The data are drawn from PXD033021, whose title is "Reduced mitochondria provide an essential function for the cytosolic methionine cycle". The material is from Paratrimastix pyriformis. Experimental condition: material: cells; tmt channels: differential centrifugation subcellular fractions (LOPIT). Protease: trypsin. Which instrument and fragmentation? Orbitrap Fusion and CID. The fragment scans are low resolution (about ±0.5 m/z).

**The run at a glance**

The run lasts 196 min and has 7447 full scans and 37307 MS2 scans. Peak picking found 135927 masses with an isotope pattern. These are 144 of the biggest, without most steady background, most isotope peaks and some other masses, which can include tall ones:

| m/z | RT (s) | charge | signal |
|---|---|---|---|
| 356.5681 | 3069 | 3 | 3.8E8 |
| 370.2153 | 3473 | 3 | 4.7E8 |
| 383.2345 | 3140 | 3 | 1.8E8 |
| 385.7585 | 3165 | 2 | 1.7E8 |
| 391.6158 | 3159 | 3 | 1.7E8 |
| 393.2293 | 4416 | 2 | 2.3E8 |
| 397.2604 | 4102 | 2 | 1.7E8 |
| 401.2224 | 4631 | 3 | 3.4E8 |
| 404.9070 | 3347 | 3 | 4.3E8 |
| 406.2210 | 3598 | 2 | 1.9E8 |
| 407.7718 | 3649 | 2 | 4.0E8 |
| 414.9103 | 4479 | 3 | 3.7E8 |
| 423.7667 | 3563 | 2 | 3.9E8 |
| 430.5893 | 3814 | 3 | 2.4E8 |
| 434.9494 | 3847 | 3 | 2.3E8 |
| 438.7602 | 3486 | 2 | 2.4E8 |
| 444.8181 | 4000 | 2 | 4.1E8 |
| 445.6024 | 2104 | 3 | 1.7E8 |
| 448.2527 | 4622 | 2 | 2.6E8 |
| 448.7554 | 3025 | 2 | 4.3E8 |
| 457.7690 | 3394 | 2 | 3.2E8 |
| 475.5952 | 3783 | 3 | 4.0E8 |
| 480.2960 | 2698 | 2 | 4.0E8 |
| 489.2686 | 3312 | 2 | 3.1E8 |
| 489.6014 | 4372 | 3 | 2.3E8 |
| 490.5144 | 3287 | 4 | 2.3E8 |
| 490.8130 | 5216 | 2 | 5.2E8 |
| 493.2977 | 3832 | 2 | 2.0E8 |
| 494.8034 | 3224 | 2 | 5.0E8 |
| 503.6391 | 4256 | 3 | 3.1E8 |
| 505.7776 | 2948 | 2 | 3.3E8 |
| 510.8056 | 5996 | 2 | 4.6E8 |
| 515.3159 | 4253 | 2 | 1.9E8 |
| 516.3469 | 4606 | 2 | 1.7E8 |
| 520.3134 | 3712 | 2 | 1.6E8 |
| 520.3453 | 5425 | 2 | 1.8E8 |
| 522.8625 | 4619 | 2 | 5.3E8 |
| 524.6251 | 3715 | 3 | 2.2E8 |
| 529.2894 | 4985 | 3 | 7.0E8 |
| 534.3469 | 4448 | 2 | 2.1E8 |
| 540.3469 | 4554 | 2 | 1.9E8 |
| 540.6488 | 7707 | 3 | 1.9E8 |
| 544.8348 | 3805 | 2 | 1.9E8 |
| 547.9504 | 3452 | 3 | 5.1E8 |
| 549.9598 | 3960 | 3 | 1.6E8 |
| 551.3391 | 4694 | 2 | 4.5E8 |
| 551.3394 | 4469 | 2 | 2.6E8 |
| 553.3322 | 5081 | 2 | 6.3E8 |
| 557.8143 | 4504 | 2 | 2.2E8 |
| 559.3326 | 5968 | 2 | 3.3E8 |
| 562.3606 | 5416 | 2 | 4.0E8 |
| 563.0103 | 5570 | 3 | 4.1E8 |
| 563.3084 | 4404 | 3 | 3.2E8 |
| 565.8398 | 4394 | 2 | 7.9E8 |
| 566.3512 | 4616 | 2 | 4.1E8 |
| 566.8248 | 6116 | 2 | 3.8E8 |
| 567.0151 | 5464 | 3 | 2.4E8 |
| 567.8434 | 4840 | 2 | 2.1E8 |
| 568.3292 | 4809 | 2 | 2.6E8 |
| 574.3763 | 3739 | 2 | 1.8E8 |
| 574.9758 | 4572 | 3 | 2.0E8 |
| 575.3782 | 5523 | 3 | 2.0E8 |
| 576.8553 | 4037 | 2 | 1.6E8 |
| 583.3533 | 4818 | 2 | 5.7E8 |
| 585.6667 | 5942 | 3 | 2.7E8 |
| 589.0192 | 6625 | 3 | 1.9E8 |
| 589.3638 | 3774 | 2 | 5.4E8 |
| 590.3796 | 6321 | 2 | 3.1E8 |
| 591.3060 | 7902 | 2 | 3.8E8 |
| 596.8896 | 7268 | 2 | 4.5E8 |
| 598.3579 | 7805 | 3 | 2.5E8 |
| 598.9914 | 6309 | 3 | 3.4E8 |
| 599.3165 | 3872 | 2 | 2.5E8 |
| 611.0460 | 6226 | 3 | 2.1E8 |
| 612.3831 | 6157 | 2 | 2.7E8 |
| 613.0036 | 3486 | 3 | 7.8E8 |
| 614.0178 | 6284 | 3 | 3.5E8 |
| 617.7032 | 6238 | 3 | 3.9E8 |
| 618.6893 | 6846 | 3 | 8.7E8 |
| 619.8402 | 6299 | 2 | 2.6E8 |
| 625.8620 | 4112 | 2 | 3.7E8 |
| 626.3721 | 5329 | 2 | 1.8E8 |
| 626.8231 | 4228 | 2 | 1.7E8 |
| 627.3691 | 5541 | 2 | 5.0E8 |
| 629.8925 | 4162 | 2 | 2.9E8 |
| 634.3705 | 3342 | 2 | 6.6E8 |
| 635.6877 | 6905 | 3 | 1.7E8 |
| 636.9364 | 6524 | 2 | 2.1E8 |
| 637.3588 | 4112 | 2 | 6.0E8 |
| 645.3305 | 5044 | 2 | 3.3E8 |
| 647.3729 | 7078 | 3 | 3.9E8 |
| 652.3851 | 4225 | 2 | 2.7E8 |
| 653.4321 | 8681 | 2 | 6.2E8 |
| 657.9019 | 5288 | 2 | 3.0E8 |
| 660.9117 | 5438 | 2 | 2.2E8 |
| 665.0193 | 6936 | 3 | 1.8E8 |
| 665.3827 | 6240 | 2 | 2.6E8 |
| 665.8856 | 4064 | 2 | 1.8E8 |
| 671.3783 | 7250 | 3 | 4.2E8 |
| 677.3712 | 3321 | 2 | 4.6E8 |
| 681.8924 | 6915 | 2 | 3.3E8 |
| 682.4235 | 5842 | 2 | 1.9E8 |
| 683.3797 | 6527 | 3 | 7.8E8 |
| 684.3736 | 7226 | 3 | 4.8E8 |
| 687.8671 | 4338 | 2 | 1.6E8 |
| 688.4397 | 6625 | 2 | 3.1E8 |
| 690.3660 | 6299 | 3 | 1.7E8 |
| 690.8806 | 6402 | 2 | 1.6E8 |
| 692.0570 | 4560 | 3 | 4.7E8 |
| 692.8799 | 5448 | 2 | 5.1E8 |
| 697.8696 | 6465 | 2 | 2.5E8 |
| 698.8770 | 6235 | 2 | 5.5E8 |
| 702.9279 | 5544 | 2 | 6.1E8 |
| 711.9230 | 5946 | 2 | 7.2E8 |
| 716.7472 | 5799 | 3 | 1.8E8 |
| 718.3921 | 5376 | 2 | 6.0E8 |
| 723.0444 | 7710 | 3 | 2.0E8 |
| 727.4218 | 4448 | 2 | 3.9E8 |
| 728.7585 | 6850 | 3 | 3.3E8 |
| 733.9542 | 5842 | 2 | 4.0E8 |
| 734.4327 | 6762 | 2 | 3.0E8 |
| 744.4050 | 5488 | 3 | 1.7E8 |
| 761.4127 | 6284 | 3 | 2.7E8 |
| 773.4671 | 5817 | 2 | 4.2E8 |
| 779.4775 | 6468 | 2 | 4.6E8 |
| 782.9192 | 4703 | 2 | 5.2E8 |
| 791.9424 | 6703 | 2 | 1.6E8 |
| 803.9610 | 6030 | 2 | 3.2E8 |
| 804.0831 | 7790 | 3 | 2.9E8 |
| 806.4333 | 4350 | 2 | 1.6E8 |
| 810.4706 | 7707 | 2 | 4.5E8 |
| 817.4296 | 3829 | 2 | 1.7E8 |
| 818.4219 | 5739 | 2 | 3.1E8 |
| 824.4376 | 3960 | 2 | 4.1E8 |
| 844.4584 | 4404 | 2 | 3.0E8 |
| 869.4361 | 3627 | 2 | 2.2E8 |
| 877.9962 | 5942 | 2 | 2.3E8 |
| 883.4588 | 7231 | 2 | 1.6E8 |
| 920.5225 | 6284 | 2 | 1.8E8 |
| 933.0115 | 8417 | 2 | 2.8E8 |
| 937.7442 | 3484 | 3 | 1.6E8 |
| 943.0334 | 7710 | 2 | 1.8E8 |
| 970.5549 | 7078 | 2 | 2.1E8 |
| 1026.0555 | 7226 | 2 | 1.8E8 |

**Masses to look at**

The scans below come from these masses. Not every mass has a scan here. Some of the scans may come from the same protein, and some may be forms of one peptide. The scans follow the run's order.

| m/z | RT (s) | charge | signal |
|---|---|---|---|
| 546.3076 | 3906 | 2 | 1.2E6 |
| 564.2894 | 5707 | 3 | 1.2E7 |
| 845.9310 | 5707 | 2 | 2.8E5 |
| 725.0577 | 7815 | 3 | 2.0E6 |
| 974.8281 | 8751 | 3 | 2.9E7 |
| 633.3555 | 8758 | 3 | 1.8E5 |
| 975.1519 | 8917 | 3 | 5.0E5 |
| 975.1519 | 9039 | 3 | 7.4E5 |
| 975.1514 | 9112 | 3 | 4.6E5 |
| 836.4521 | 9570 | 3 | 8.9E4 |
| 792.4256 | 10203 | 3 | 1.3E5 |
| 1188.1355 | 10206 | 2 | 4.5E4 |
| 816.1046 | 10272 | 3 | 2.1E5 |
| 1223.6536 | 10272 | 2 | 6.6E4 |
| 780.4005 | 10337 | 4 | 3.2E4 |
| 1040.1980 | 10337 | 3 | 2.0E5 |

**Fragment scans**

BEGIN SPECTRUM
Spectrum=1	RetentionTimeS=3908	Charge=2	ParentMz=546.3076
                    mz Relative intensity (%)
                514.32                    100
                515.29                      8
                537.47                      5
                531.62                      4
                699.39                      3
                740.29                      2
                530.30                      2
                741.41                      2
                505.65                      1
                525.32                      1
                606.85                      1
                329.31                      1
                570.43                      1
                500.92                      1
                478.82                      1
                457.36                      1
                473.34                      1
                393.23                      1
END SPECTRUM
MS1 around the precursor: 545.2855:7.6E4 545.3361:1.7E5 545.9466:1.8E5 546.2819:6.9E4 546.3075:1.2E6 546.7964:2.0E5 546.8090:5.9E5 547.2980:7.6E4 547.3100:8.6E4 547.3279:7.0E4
Peak assignments:
537.47,prec-H2O^2+
699.39,b4
Proposed sequence: [TMT6plex]-NILEM[Oxidation]AR
Match probability: 90%
Lower-ranked matches: none in contention
From: Nucleolar protein 56 (PAPYR_10545, A0ABQ8UBD6)

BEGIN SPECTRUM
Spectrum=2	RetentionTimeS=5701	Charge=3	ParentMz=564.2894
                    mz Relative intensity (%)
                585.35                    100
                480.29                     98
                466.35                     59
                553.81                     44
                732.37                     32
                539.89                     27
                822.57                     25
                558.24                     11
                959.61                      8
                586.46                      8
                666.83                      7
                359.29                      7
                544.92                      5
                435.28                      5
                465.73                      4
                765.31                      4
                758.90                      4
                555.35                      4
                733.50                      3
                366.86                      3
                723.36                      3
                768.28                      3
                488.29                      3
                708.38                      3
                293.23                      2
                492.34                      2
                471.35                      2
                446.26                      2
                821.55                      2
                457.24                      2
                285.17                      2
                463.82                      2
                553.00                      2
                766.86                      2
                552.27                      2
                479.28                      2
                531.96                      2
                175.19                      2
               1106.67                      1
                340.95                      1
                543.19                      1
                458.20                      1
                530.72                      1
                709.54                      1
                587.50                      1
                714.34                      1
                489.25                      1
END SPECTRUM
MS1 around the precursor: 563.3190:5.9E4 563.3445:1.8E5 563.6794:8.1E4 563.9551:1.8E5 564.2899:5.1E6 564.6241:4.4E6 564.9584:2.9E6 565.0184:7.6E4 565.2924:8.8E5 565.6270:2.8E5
Peak assignments:
585.35,y5
480.29,b6^2+
553.81,b7^2+
732.37,y6
822.57,b5
558.24,prec-H2O^3+
959.61,b6
586.46,y5 isotope
544.92,b7-H2O^2+
435.28,y7^2+
765.31,b4
758.90,b11^2+
733.50,y6 isotope
366.86,y6^2+
723.36,b10^2+
488.29,y4
708.38,b3
293.23,y5^2+
492.34,y9^2+
709.54,b3 isotope
489.25,y4 isotope
Proposed sequence: [TMT6plex]-EWYGGHFPELAR
Match probability: 99%
Lower-ranked matches: none in contention
From: Nucleolar protein 56 (PAPYR_10545, A0ABQ8UBD6)

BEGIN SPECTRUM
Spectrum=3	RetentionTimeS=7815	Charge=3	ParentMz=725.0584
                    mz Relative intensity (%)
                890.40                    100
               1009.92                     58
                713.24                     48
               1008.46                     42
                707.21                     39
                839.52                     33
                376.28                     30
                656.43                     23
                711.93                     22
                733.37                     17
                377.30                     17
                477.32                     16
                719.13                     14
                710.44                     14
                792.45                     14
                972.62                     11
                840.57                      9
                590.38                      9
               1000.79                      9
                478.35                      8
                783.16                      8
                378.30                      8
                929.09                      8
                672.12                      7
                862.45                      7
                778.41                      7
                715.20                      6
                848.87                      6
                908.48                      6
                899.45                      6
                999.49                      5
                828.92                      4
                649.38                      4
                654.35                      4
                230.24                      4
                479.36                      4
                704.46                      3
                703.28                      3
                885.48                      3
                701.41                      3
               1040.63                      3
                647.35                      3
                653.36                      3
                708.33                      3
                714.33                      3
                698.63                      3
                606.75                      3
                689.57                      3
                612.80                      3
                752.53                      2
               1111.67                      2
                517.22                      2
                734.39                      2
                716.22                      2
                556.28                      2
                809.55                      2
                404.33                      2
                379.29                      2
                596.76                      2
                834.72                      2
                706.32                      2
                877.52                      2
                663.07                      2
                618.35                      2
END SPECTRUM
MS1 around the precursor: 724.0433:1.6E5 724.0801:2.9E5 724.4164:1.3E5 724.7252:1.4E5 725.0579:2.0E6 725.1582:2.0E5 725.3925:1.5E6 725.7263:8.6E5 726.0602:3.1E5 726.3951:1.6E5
Peak assignments:
890.40,b15-H2O^2+
376.28,y1
656.43,y10^2+
711.93,y11-H2O^2+
733.37,b5
477.32,y2
792.45,b13^2+
590.38,y3
929.09,y15^2+
862.45,b6
778.41,y12^2+
848.87,b14^2+
899.45,b15^2+
828.92,y13^2+
885.48,y14^2+
701.41,y4-H2O
1040.63,y7
612.80,y9^2+
1111.67,y8
517.22,b3
734.39,b5 isotope
556.28,y8^2+
404.33,b2
618.35,b4
Proposed sequence: [TMT6plex]-SSLTDESLAGLEEITK[TMT6plex] with a sodium ion in place of a proton (+21.982 Da) (unlocalised)
Match probability: 90%
Lower-ranked matches: none in contention
From: Nucleolar protein 56 (PAPYR_10545, A0ABQ8UBD6)

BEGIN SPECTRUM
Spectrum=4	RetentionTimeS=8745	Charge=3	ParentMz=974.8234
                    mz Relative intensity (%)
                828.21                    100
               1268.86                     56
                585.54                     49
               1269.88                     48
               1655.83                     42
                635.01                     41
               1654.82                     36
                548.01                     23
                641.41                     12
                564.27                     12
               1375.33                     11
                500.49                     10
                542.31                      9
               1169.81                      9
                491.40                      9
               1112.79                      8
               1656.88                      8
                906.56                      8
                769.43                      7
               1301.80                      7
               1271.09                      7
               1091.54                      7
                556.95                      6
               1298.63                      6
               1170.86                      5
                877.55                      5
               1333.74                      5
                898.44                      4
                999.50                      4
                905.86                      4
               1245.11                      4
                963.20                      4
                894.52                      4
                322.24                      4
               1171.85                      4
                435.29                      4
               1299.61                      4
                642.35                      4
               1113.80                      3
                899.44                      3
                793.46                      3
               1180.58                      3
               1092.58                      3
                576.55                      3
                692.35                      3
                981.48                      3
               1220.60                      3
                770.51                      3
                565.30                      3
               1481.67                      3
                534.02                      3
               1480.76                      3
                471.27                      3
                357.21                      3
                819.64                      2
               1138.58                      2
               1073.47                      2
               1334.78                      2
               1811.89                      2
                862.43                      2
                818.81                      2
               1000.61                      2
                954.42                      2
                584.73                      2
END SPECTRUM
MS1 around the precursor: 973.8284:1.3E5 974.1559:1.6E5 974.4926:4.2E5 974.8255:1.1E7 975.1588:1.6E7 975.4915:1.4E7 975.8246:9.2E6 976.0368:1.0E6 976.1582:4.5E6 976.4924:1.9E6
Peak assignments:
828.21,y13^2+
1268.86,b11
585.54,b10^2+
1269.88,b11 isotope
1655.83,y13 isotope
635.01,b11^2+
1654.82,y13
548.01,b9-H2O^2+
641.41,b5
564.27,y4
500.49,b8^2+
542.31,b4
1169.81,b10
491.40,b8-H2O^2+
1112.79,b9
769.43,b6
1298.63,y10
1170.86,b10 isotope
898.44,b7
999.50,b8
905.86,y15^2+
894.52,y7
322.24,y2
435.29,y3
1299.61,y10 isotope
642.35,b5 isotope
1113.80,b9 isotope
793.46,y6
692.35,y5
770.51,b6 isotope
565.30,y4 isotope
471.27,b3
1138.58,y9
1000.61,b8 isotope
Proposed sequence: [TMT6plex]-LGAAVQETLGVPC[Carbamidomethyl]VC[Carbamidomethyl]DETTQELFR
Match probability: 99%
Lower-ranked matches: none in contention
From: Nucleolar protein 56 (PAPYR_10545, A0ABQ8UBD6)

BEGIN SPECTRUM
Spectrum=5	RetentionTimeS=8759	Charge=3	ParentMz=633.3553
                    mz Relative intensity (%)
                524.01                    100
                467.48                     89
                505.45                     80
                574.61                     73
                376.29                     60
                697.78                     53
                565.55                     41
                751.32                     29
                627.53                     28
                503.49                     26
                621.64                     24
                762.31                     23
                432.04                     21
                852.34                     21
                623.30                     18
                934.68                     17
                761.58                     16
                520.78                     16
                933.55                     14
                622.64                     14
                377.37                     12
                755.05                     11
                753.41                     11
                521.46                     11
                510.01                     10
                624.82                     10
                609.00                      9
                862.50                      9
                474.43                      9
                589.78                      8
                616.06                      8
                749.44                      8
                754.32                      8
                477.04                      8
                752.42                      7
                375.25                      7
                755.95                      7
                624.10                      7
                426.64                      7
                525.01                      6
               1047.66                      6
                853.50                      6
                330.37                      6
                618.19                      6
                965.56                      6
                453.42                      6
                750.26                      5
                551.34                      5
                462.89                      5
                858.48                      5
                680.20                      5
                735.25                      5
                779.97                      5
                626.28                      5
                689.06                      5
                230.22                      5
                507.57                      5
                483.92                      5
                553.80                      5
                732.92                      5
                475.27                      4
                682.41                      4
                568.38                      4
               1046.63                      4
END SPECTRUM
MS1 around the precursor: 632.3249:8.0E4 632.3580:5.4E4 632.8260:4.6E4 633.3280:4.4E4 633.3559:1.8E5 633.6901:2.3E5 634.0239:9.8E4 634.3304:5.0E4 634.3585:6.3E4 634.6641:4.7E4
Peak assignments:
524.01,b7^2+
467.48,b6^2+
505.45,y2
574.61,b8^2+
376.29,y1
697.78,b10^2+
565.55,b8-H2O^2+
751.32,y4
627.53,prec-H2O^3+
762.31,b11^2+
852.34,y5
761.58,y11^2+
933.55,b6
510.01,y7-H2O^2+
862.50,b5
474.43,y6-H2O^2+
749.44,b4
752.42,y4 isotope
853.50,y5 isotope
965.56,y6
1046.63,b7
Proposed sequence: [TMT6plex]-FFPQLALTDMEK[TMT6plex]
Match probability: 99%
Lower-ranked matches: none in contention
From: Nucleolar protein 56 (PAPYR_10545, A0ABQ8UBD6)

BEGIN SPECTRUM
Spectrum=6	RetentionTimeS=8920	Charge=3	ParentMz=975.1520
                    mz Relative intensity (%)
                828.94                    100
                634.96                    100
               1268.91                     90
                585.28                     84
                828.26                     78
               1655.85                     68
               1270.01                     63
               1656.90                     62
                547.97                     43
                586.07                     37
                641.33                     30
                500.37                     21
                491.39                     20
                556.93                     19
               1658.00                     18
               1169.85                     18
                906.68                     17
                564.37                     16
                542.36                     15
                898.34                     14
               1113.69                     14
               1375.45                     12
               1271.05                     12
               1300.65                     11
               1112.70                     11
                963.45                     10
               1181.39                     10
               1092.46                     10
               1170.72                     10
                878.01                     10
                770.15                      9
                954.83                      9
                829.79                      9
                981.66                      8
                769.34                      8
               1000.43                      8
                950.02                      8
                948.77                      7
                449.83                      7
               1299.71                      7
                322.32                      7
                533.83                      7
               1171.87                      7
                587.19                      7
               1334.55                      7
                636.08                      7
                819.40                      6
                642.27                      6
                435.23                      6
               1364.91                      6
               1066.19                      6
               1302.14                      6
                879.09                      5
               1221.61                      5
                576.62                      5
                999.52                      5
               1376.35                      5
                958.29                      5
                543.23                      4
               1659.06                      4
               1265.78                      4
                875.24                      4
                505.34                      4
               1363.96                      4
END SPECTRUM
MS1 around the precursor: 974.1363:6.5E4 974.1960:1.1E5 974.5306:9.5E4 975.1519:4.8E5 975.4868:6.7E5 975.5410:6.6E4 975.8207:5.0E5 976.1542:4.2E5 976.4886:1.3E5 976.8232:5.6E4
Compared with scan 4, the neutral mass is about 0.99 Da heavier. The peaks in common include scan 4's b9, b10, b11, b11^2+, y2, y3, y4 and y13^2+.
Peak assignments:
634.96,b11^2+
1268.91,b11
828.26,y13^2+
1655.85,y13
1270.01,b11 isotope
1656.90,y13 isotope
641.33,b5
500.37,b8^2+
556.93,b9^2+
1169.85,b10
906.68,y15^2+
564.37,y4
542.36,b4
898.34,b7 or y15-NH3^2+
1375.45,b23^2+
1112.70,b9
1170.72,b10 isotope
878.01,y14^2+
981.66,b8-H2O
769.34,b6
1299.71,y10
322.32,y2
819.40,y13-H2O^2+
642.27,b5 isotope
435.23,y3
999.52,b8
543.23,b4 isotope
Proposed sequence: [TMT6plex]-LGAAVQETLGVPC[Carbamidomethyl]VC[Carbamidomethyl]DETTQ[Deamidated]ELFR
Match probability: 90%
Lower-ranked matches: none in contention
From: Nucleolar protein 56 (PAPYR_10545, A0ABQ8UBD6)

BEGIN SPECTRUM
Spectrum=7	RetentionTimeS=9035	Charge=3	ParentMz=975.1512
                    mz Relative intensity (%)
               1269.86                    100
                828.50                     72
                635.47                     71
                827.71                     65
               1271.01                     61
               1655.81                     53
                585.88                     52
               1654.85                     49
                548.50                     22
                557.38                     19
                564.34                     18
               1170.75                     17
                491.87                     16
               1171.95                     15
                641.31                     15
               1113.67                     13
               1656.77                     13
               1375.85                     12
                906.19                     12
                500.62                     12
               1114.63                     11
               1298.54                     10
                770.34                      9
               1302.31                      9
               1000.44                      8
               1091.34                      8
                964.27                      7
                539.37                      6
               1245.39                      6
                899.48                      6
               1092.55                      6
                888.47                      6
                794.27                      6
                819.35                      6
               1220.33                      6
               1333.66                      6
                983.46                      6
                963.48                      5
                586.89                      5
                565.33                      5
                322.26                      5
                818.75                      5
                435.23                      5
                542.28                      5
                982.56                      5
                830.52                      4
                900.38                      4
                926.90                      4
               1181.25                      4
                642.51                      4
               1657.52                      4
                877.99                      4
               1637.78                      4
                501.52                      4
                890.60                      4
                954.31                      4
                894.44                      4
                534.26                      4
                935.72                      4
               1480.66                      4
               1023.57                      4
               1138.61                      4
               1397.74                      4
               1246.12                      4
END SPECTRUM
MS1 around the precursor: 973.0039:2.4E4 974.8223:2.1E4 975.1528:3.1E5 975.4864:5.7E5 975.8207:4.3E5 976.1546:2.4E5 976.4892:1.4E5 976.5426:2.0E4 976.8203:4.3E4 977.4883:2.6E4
Same precursor as scan 6, but 2 min later. A modification may sit on another residue here, which would move the fragments between the two sites. The peaks in common include that scan's b4, b5, b9^2+, y2, y3, y4 and y15^2+.
Peak assignments:
1269.86,b11
635.47,b11^2+
827.71,y13^2+
1271.01,b11 isotope
1655.81,y13 isotope
585.88,b10^2+
1654.85,y13
557.38,b9^2+
564.34,y4
1170.75,b10
1171.95,b10 isotope
641.31,b5
1113.67,b9
906.19,y15^2+
1114.63,b9 isotope
1298.54,y10
770.34,b6 or y12-H2O^2+
1000.44,b8
1245.39,b21^2+
899.48,b7
983.46,b8-NH3
565.33,y4 isotope
322.26,y2
435.23,y3
542.28,b4
982.56,b8-H2O
900.38,b7 isotope
894.44,y7
1023.57,y8
1138.61,y9
1397.74,y11
Proposed sequence: [TMT6plex]-LGAAVQ[Deamidated]ETLGVPC[Carbamidomethyl]VC[Carbamidomethyl]DETTQELFR
Match probability: 98%
Lower-ranked matches: none in contention
From: Nucleolar protein 56 (PAPYR_10545, A0ABQ8UBD6)

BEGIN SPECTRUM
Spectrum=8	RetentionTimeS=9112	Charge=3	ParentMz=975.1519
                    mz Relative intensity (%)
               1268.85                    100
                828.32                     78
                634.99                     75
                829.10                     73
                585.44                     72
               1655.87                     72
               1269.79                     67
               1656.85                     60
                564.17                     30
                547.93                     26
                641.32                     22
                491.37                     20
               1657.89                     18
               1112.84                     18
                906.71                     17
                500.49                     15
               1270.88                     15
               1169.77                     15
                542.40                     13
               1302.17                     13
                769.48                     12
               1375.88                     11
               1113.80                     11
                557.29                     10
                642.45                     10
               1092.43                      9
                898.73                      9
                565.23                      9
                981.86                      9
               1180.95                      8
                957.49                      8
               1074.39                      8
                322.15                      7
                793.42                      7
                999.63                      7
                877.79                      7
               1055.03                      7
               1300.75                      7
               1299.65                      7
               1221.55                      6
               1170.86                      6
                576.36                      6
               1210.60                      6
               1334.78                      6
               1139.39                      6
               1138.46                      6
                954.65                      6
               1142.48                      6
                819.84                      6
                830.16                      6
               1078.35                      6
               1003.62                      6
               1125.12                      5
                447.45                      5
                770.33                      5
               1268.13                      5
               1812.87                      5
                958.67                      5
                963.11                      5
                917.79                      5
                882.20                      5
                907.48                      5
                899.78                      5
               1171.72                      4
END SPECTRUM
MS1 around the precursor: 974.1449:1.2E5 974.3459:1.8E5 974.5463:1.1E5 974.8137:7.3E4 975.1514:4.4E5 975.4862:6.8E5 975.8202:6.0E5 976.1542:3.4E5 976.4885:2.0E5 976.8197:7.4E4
The same precursor as scan 6, but 3 min later. The peaks in common include that scan's b11, b11^2+, y2, y4, y10, y13, y13^2+ and y15^2+.
Peak assignments:
1268.85,b11
828.32,y13^2+
634.99,b11^2+
585.44,b10^2+
1655.87,y13
1269.79,b11 isotope
1656.85,y13 isotope
564.17,y4
641.32,b5
1112.84,b9
906.71,y15^2+
500.49,b8^2+
1169.77,b10
542.40,b4
769.48,b6
1113.80,b9 isotope
557.29,b9^2+
642.45,b5 isotope
898.73,b7
565.23,y4 isotope
1180.95,b20^2+
322.15,y2
999.63,b8
1300.75,y10 isotope
1299.65,y10
1170.86,b10 isotope
1078.35,y18^2+
770.33,b6 isotope
963.11,y16^2+
899.78,b7 isotope
Proposed sequence: [TMT6plex]-LGAAVQETLGVPC[Carbamidomethyl]VC[Carbamidomethyl]DETTQ[Deamidated]ELFR
Match probability: 75%
Lower-ranked matches: none in contention
From: Nucleolar protein 56 (PAPYR_10545, A0ABQ8UBD6), if the peptide is right

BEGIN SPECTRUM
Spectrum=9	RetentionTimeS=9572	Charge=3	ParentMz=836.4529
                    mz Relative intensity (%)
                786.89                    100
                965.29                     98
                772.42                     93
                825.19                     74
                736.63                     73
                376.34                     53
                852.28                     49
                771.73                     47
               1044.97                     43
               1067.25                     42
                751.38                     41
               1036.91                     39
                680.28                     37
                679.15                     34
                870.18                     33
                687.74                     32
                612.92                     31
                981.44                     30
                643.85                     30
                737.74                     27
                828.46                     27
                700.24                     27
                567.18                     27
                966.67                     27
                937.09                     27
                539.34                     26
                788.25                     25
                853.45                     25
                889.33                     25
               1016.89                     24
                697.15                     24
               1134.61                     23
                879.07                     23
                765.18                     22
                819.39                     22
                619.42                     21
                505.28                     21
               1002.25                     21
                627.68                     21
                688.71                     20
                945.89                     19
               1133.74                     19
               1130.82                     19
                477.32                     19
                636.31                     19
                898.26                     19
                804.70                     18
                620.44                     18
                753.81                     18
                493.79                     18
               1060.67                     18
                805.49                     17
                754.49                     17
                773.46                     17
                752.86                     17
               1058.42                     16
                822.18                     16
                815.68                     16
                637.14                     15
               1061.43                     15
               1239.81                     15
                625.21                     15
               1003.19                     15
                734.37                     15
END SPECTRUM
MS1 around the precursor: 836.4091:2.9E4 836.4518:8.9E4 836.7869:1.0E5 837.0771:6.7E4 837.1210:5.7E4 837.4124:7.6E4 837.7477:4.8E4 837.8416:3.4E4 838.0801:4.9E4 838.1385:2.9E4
Compared with scan 5, this peptide measures about 609.29 Da heavier. The peaks in common include that scan's y1, y2, y4, y5 and y6. Shifted by that mass, divided by the ion's charge: scan 5's b6^2+ to 771.73 (b11^2+ here), b7^2+ to 828.46 (b12^2+ here), b8^2+ to 879.07 (b13^2+ here), b10^2+ to 1002.25 (b15^2+ here).
Peak assignments:
965.29,y6
736.63,b10^2+
376.34,y1
852.28,y5
771.73,b11^2+
751.38,y4
680.28,b9^2+
870.18,b13-H2O^2+
687.74,y10^2+
828.46,b12^2+
853.45,y5 isotope
879.07,b13^2+
619.42,y3-NH3
505.28,y2
1002.25,b15^2+
1133.74,b7
636.31,y3
493.79,b6^2+
734.37,y4-NH3
Proposed sequence: [TMT6plex]-FHLPN[Deamidated]FFPQLALTDMEK[TMT6plex]
Match probability: 90%
Lower-ranked matches: none in contention
From: Nucleolar protein 56 (PAPYR_10545, A0ABQ8UBD6)

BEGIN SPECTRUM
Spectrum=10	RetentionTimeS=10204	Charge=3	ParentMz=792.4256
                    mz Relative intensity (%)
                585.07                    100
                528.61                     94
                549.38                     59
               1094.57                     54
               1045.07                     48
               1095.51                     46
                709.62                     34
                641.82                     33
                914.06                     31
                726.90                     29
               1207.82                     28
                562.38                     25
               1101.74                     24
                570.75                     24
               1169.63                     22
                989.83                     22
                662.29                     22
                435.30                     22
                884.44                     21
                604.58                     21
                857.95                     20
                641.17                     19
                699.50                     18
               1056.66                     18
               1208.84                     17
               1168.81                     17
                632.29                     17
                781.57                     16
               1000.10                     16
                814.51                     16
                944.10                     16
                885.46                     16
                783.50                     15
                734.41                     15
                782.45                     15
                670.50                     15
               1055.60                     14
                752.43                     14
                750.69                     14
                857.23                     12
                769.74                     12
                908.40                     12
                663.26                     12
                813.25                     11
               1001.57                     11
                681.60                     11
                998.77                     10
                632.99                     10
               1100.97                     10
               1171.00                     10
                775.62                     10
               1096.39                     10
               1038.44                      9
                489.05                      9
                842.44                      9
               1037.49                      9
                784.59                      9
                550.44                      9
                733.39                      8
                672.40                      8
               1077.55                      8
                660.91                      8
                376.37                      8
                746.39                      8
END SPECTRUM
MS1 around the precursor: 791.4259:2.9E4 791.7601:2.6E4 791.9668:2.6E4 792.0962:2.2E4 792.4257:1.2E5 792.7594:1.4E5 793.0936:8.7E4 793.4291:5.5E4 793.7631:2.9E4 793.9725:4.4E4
Peak assignments:
585.07,b9^2+
549.38,y4
1094.57,y9
1095.51,y9 isotope
641.82,b10^2+
914.06,b15^2+
1207.82,y10
662.29,y5
435.30,y3
884.44,b6
604.58,y10^2+
1208.84,y10 isotope
1168.81,b9
885.46,b6 isotope
734.41,b12^2+
1055.60,b8
908.40,y7
663.26,y5 isotope
998.77,b7
1037.49,y8
550.44,y4 isotope
672.40,a4
1077.55,y9-NH3
746.39,y13^2+
Proposed sequence: [TMT6plex]-QINDLANGILGEDMINFLR
Match probability: 99%
Lower-ranked matches: none in contention
From: Nucleolar protein 56 (PAPYR_10545, A0ABQ8UBD6)

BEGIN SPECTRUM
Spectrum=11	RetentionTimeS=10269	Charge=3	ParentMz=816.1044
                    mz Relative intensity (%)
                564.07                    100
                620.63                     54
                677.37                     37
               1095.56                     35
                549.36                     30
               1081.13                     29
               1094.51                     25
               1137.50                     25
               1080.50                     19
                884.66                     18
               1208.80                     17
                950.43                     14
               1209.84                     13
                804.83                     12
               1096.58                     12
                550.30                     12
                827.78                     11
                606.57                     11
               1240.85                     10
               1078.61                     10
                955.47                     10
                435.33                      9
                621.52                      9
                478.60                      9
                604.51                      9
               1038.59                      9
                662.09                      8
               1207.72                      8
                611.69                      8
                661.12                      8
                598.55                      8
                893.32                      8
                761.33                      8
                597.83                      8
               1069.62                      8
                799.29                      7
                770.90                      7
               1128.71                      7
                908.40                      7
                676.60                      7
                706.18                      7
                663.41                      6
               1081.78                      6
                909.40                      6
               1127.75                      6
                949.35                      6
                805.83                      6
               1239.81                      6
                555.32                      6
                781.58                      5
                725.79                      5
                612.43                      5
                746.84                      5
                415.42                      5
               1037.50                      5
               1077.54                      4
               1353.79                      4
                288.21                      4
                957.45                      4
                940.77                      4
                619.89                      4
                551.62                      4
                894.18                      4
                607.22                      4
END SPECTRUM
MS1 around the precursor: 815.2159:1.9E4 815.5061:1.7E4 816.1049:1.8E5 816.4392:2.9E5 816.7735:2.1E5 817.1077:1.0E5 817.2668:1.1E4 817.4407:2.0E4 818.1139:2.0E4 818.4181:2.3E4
Compared with scan 10, the neutral mass is about 71.04 Da heavier. The peaks in common include scan 10's y3, y4, y7, y8, y9, y10 and y10^2+. Shifted by that mass, divided by the ion's charge: scan 10's b6 to 955.47 (b7 here), b7 to 1069.62 (b8 here), b9 to 1239.81 (b10 here), b9^2+ to 620.63 (b10^2+ here), b10^2+ to 677.37 (b11^2+ here).
Peak assignments:
564.07,b9^2+
620.63,b10^2+
677.37,b11^2+
549.36,y4
1094.51,y9
1080.50,b18^2+
884.66,b6
550.30,y4 isotope
827.78,b14^2+
955.47,b7
435.33,y3
478.60,b7^2+
604.51,y10^2+
1207.72,y10
661.12,y11^2+
1069.62,b8
908.40,y7
1127.75,b19-H2O^2+
1239.81,b10
1037.50,y8
1077.54,y9-NH3
288.21,y2
Proposed sequence: [TMT6plex]-AQINDLANGILGEDMINFLR
Match probability: 99%
Lower-ranked matches: none in contention
From: Nucleolar protein 56 (PAPYR_10545, A0ABQ8UBD6)

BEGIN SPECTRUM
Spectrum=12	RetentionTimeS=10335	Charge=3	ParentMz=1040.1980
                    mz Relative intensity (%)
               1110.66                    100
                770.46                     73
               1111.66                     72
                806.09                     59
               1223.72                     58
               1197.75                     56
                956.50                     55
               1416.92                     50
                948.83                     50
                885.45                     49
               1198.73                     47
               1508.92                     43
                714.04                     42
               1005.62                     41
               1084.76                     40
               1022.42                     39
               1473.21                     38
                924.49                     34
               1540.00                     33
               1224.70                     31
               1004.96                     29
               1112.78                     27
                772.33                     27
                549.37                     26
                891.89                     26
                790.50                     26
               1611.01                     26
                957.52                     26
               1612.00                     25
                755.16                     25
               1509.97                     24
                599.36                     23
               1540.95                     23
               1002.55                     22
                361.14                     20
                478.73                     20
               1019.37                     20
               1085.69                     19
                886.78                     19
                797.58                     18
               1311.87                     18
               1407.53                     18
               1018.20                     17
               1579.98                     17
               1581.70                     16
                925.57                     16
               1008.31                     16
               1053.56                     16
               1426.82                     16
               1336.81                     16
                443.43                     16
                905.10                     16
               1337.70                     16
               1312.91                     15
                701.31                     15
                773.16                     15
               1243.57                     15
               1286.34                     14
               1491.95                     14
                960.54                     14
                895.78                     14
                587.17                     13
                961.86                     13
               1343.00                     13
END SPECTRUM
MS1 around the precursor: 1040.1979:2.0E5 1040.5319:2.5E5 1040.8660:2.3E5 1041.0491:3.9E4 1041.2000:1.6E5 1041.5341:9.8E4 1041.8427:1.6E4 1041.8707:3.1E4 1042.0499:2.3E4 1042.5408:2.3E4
Peak assignments:
1110.66,y9
1111.66,y9 isotope
806.09,b13^2+
1223.72,y10
1197.75,b9
956.50,b7
948.83,b16^2+
885.45,b6
1198.73,b9 isotope
1508.92,y13
1084.76,b8
1473.21,b25^2+
924.49,y7
1540.00,b12
1224.70,y10 isotope
772.33,b5
549.37,y4
790.50,y14^2+
1611.01,b13
957.52,b7 isotope
1612.00,b13 isotope
755.16,y13^2+
1509.97,y13 isotope
1540.95,b12 isotope
361.14,b1
1085.69,b8 isotope
1311.87,b10
1407.53,b24-H2O^2+
1018.20,y18^2+
1579.98,y14
925.57,y7 isotope
1053.56,y8
1426.82,b11
1336.81,y11
443.43,b6^2+
1337.70,y11 isotope
1312.91,b10 isotope
701.31,b4
773.16,b5 isotope
961.86,y17^2+
1343.00,b23^2+
Proposed sequence: [TMT6plex]-MPENALAQINDLAN[Deamidated]GILGEDM[Oxidation]INFLR
Match probability: 90%
Lower-ranked matches: none in contention
From: Nucleolar protein 56 (PAPYR_10545, A0ABQ8UBD6)

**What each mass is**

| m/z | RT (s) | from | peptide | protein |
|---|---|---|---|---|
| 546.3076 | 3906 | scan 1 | [TMT6plex]-NILEM[Oxidation]AR | Nucleolar protein 56 (A0ABQ8UBD6) |
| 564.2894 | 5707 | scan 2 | [TMT6plex]-EWYGGHFPELAR | Nucleolar protein 56 (A0ABQ8UBD6) |
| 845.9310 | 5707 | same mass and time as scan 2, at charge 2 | [TMT6plex]-EWYGGHFPELAR | Nucleolar protein 56 (A0ABQ8UBD6) |
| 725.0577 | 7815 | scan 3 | [TMT6plex]-SSLTDESLAGLEEITK[TMT6plex] plus a sodium ion in place of a proton (+21.982 Da), site not determined | Nucleolar protein 56 (A0ABQ8UBD6) |
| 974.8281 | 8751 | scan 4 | [TMT6plex]-LGAAVQETLGVPC[Carbamidomethyl]VC[Carbamidomethyl]DETTQELFR | Nucleolar protein 56 (A0ABQ8UBD6) |
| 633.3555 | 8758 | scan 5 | [TMT6plex]-FFPQLALTDMEK[TMT6plex] | Nucleolar protein 56 (A0ABQ8UBD6) |
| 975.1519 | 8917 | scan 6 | [TMT6plex]-LGAAVQETLGVPC[Carbamidomethyl]VC[Carbamidomethyl]DETTQ[Deamidated]ELFR | Nucleolar protein 56 (A0ABQ8UBD6) |
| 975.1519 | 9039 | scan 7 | [TMT6plex]-LGAAVQ[Deamidated]ETLGVPC[Carbamidomethyl]VC[Carbamidomethyl]DETTQELFR | Nucleolar protein 56 (A0ABQ8UBD6) |
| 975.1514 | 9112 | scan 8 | [TMT6plex]-LGAAVQETLGVPC[Carbamidomethyl]VC[Carbamidomethyl]DETTQ[Deamidated]ELFR (uncertain) | Nucleolar protein 56 (A0ABQ8UBD6), if the peptide is right |
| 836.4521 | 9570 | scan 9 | [TMT6plex]-FHLPN[Deamidated]FFPQLALTDMEK[TMT6plex] | Nucleolar protein 56 (A0ABQ8UBD6) |
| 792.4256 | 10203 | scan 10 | [TMT6plex]-QINDLANGILGEDMINFLR | Nucleolar protein 56 (A0ABQ8UBD6) |
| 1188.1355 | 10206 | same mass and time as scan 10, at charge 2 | [TMT6plex]-QINDLANGILGEDMINFLR | Nucleolar protein 56 (A0ABQ8UBD6) |
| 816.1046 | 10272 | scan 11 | [TMT6plex]-AQINDLANGILGEDMINFLR | Nucleolar protein 56 (A0ABQ8UBD6) |
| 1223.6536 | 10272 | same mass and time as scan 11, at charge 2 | [TMT6plex]-AQINDLANGILGEDMINFLR | Nucleolar protein 56 (A0ABQ8UBD6) |
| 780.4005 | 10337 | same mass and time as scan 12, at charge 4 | [TMT6plex]-MPENALAQINDLAN[Deamidated]GILGEDM[Oxidation]INFLR | Nucleolar protein 56 (A0ABQ8UBD6) |
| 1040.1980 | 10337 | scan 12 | [TMT6plex]-MPENALAQINDLAN[Deamidated]GILGEDM[Oxidation]INFLR | Nucleolar protein 56 (A0ABQ8UBD6) |

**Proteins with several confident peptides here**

- Scans 1, 2, 3, 4, 5, 6, 7, 9, 10, 11 and 12: 9 peptides of Nucleolar protein 56 (PAPYR_10545, A0ABQ8UBD6). These scans cover residues 847-853, 868-893, 915-938, 942-958, 1006-1017 and 1036-1051 of its 1322 residues. Scan 8 may belong here too.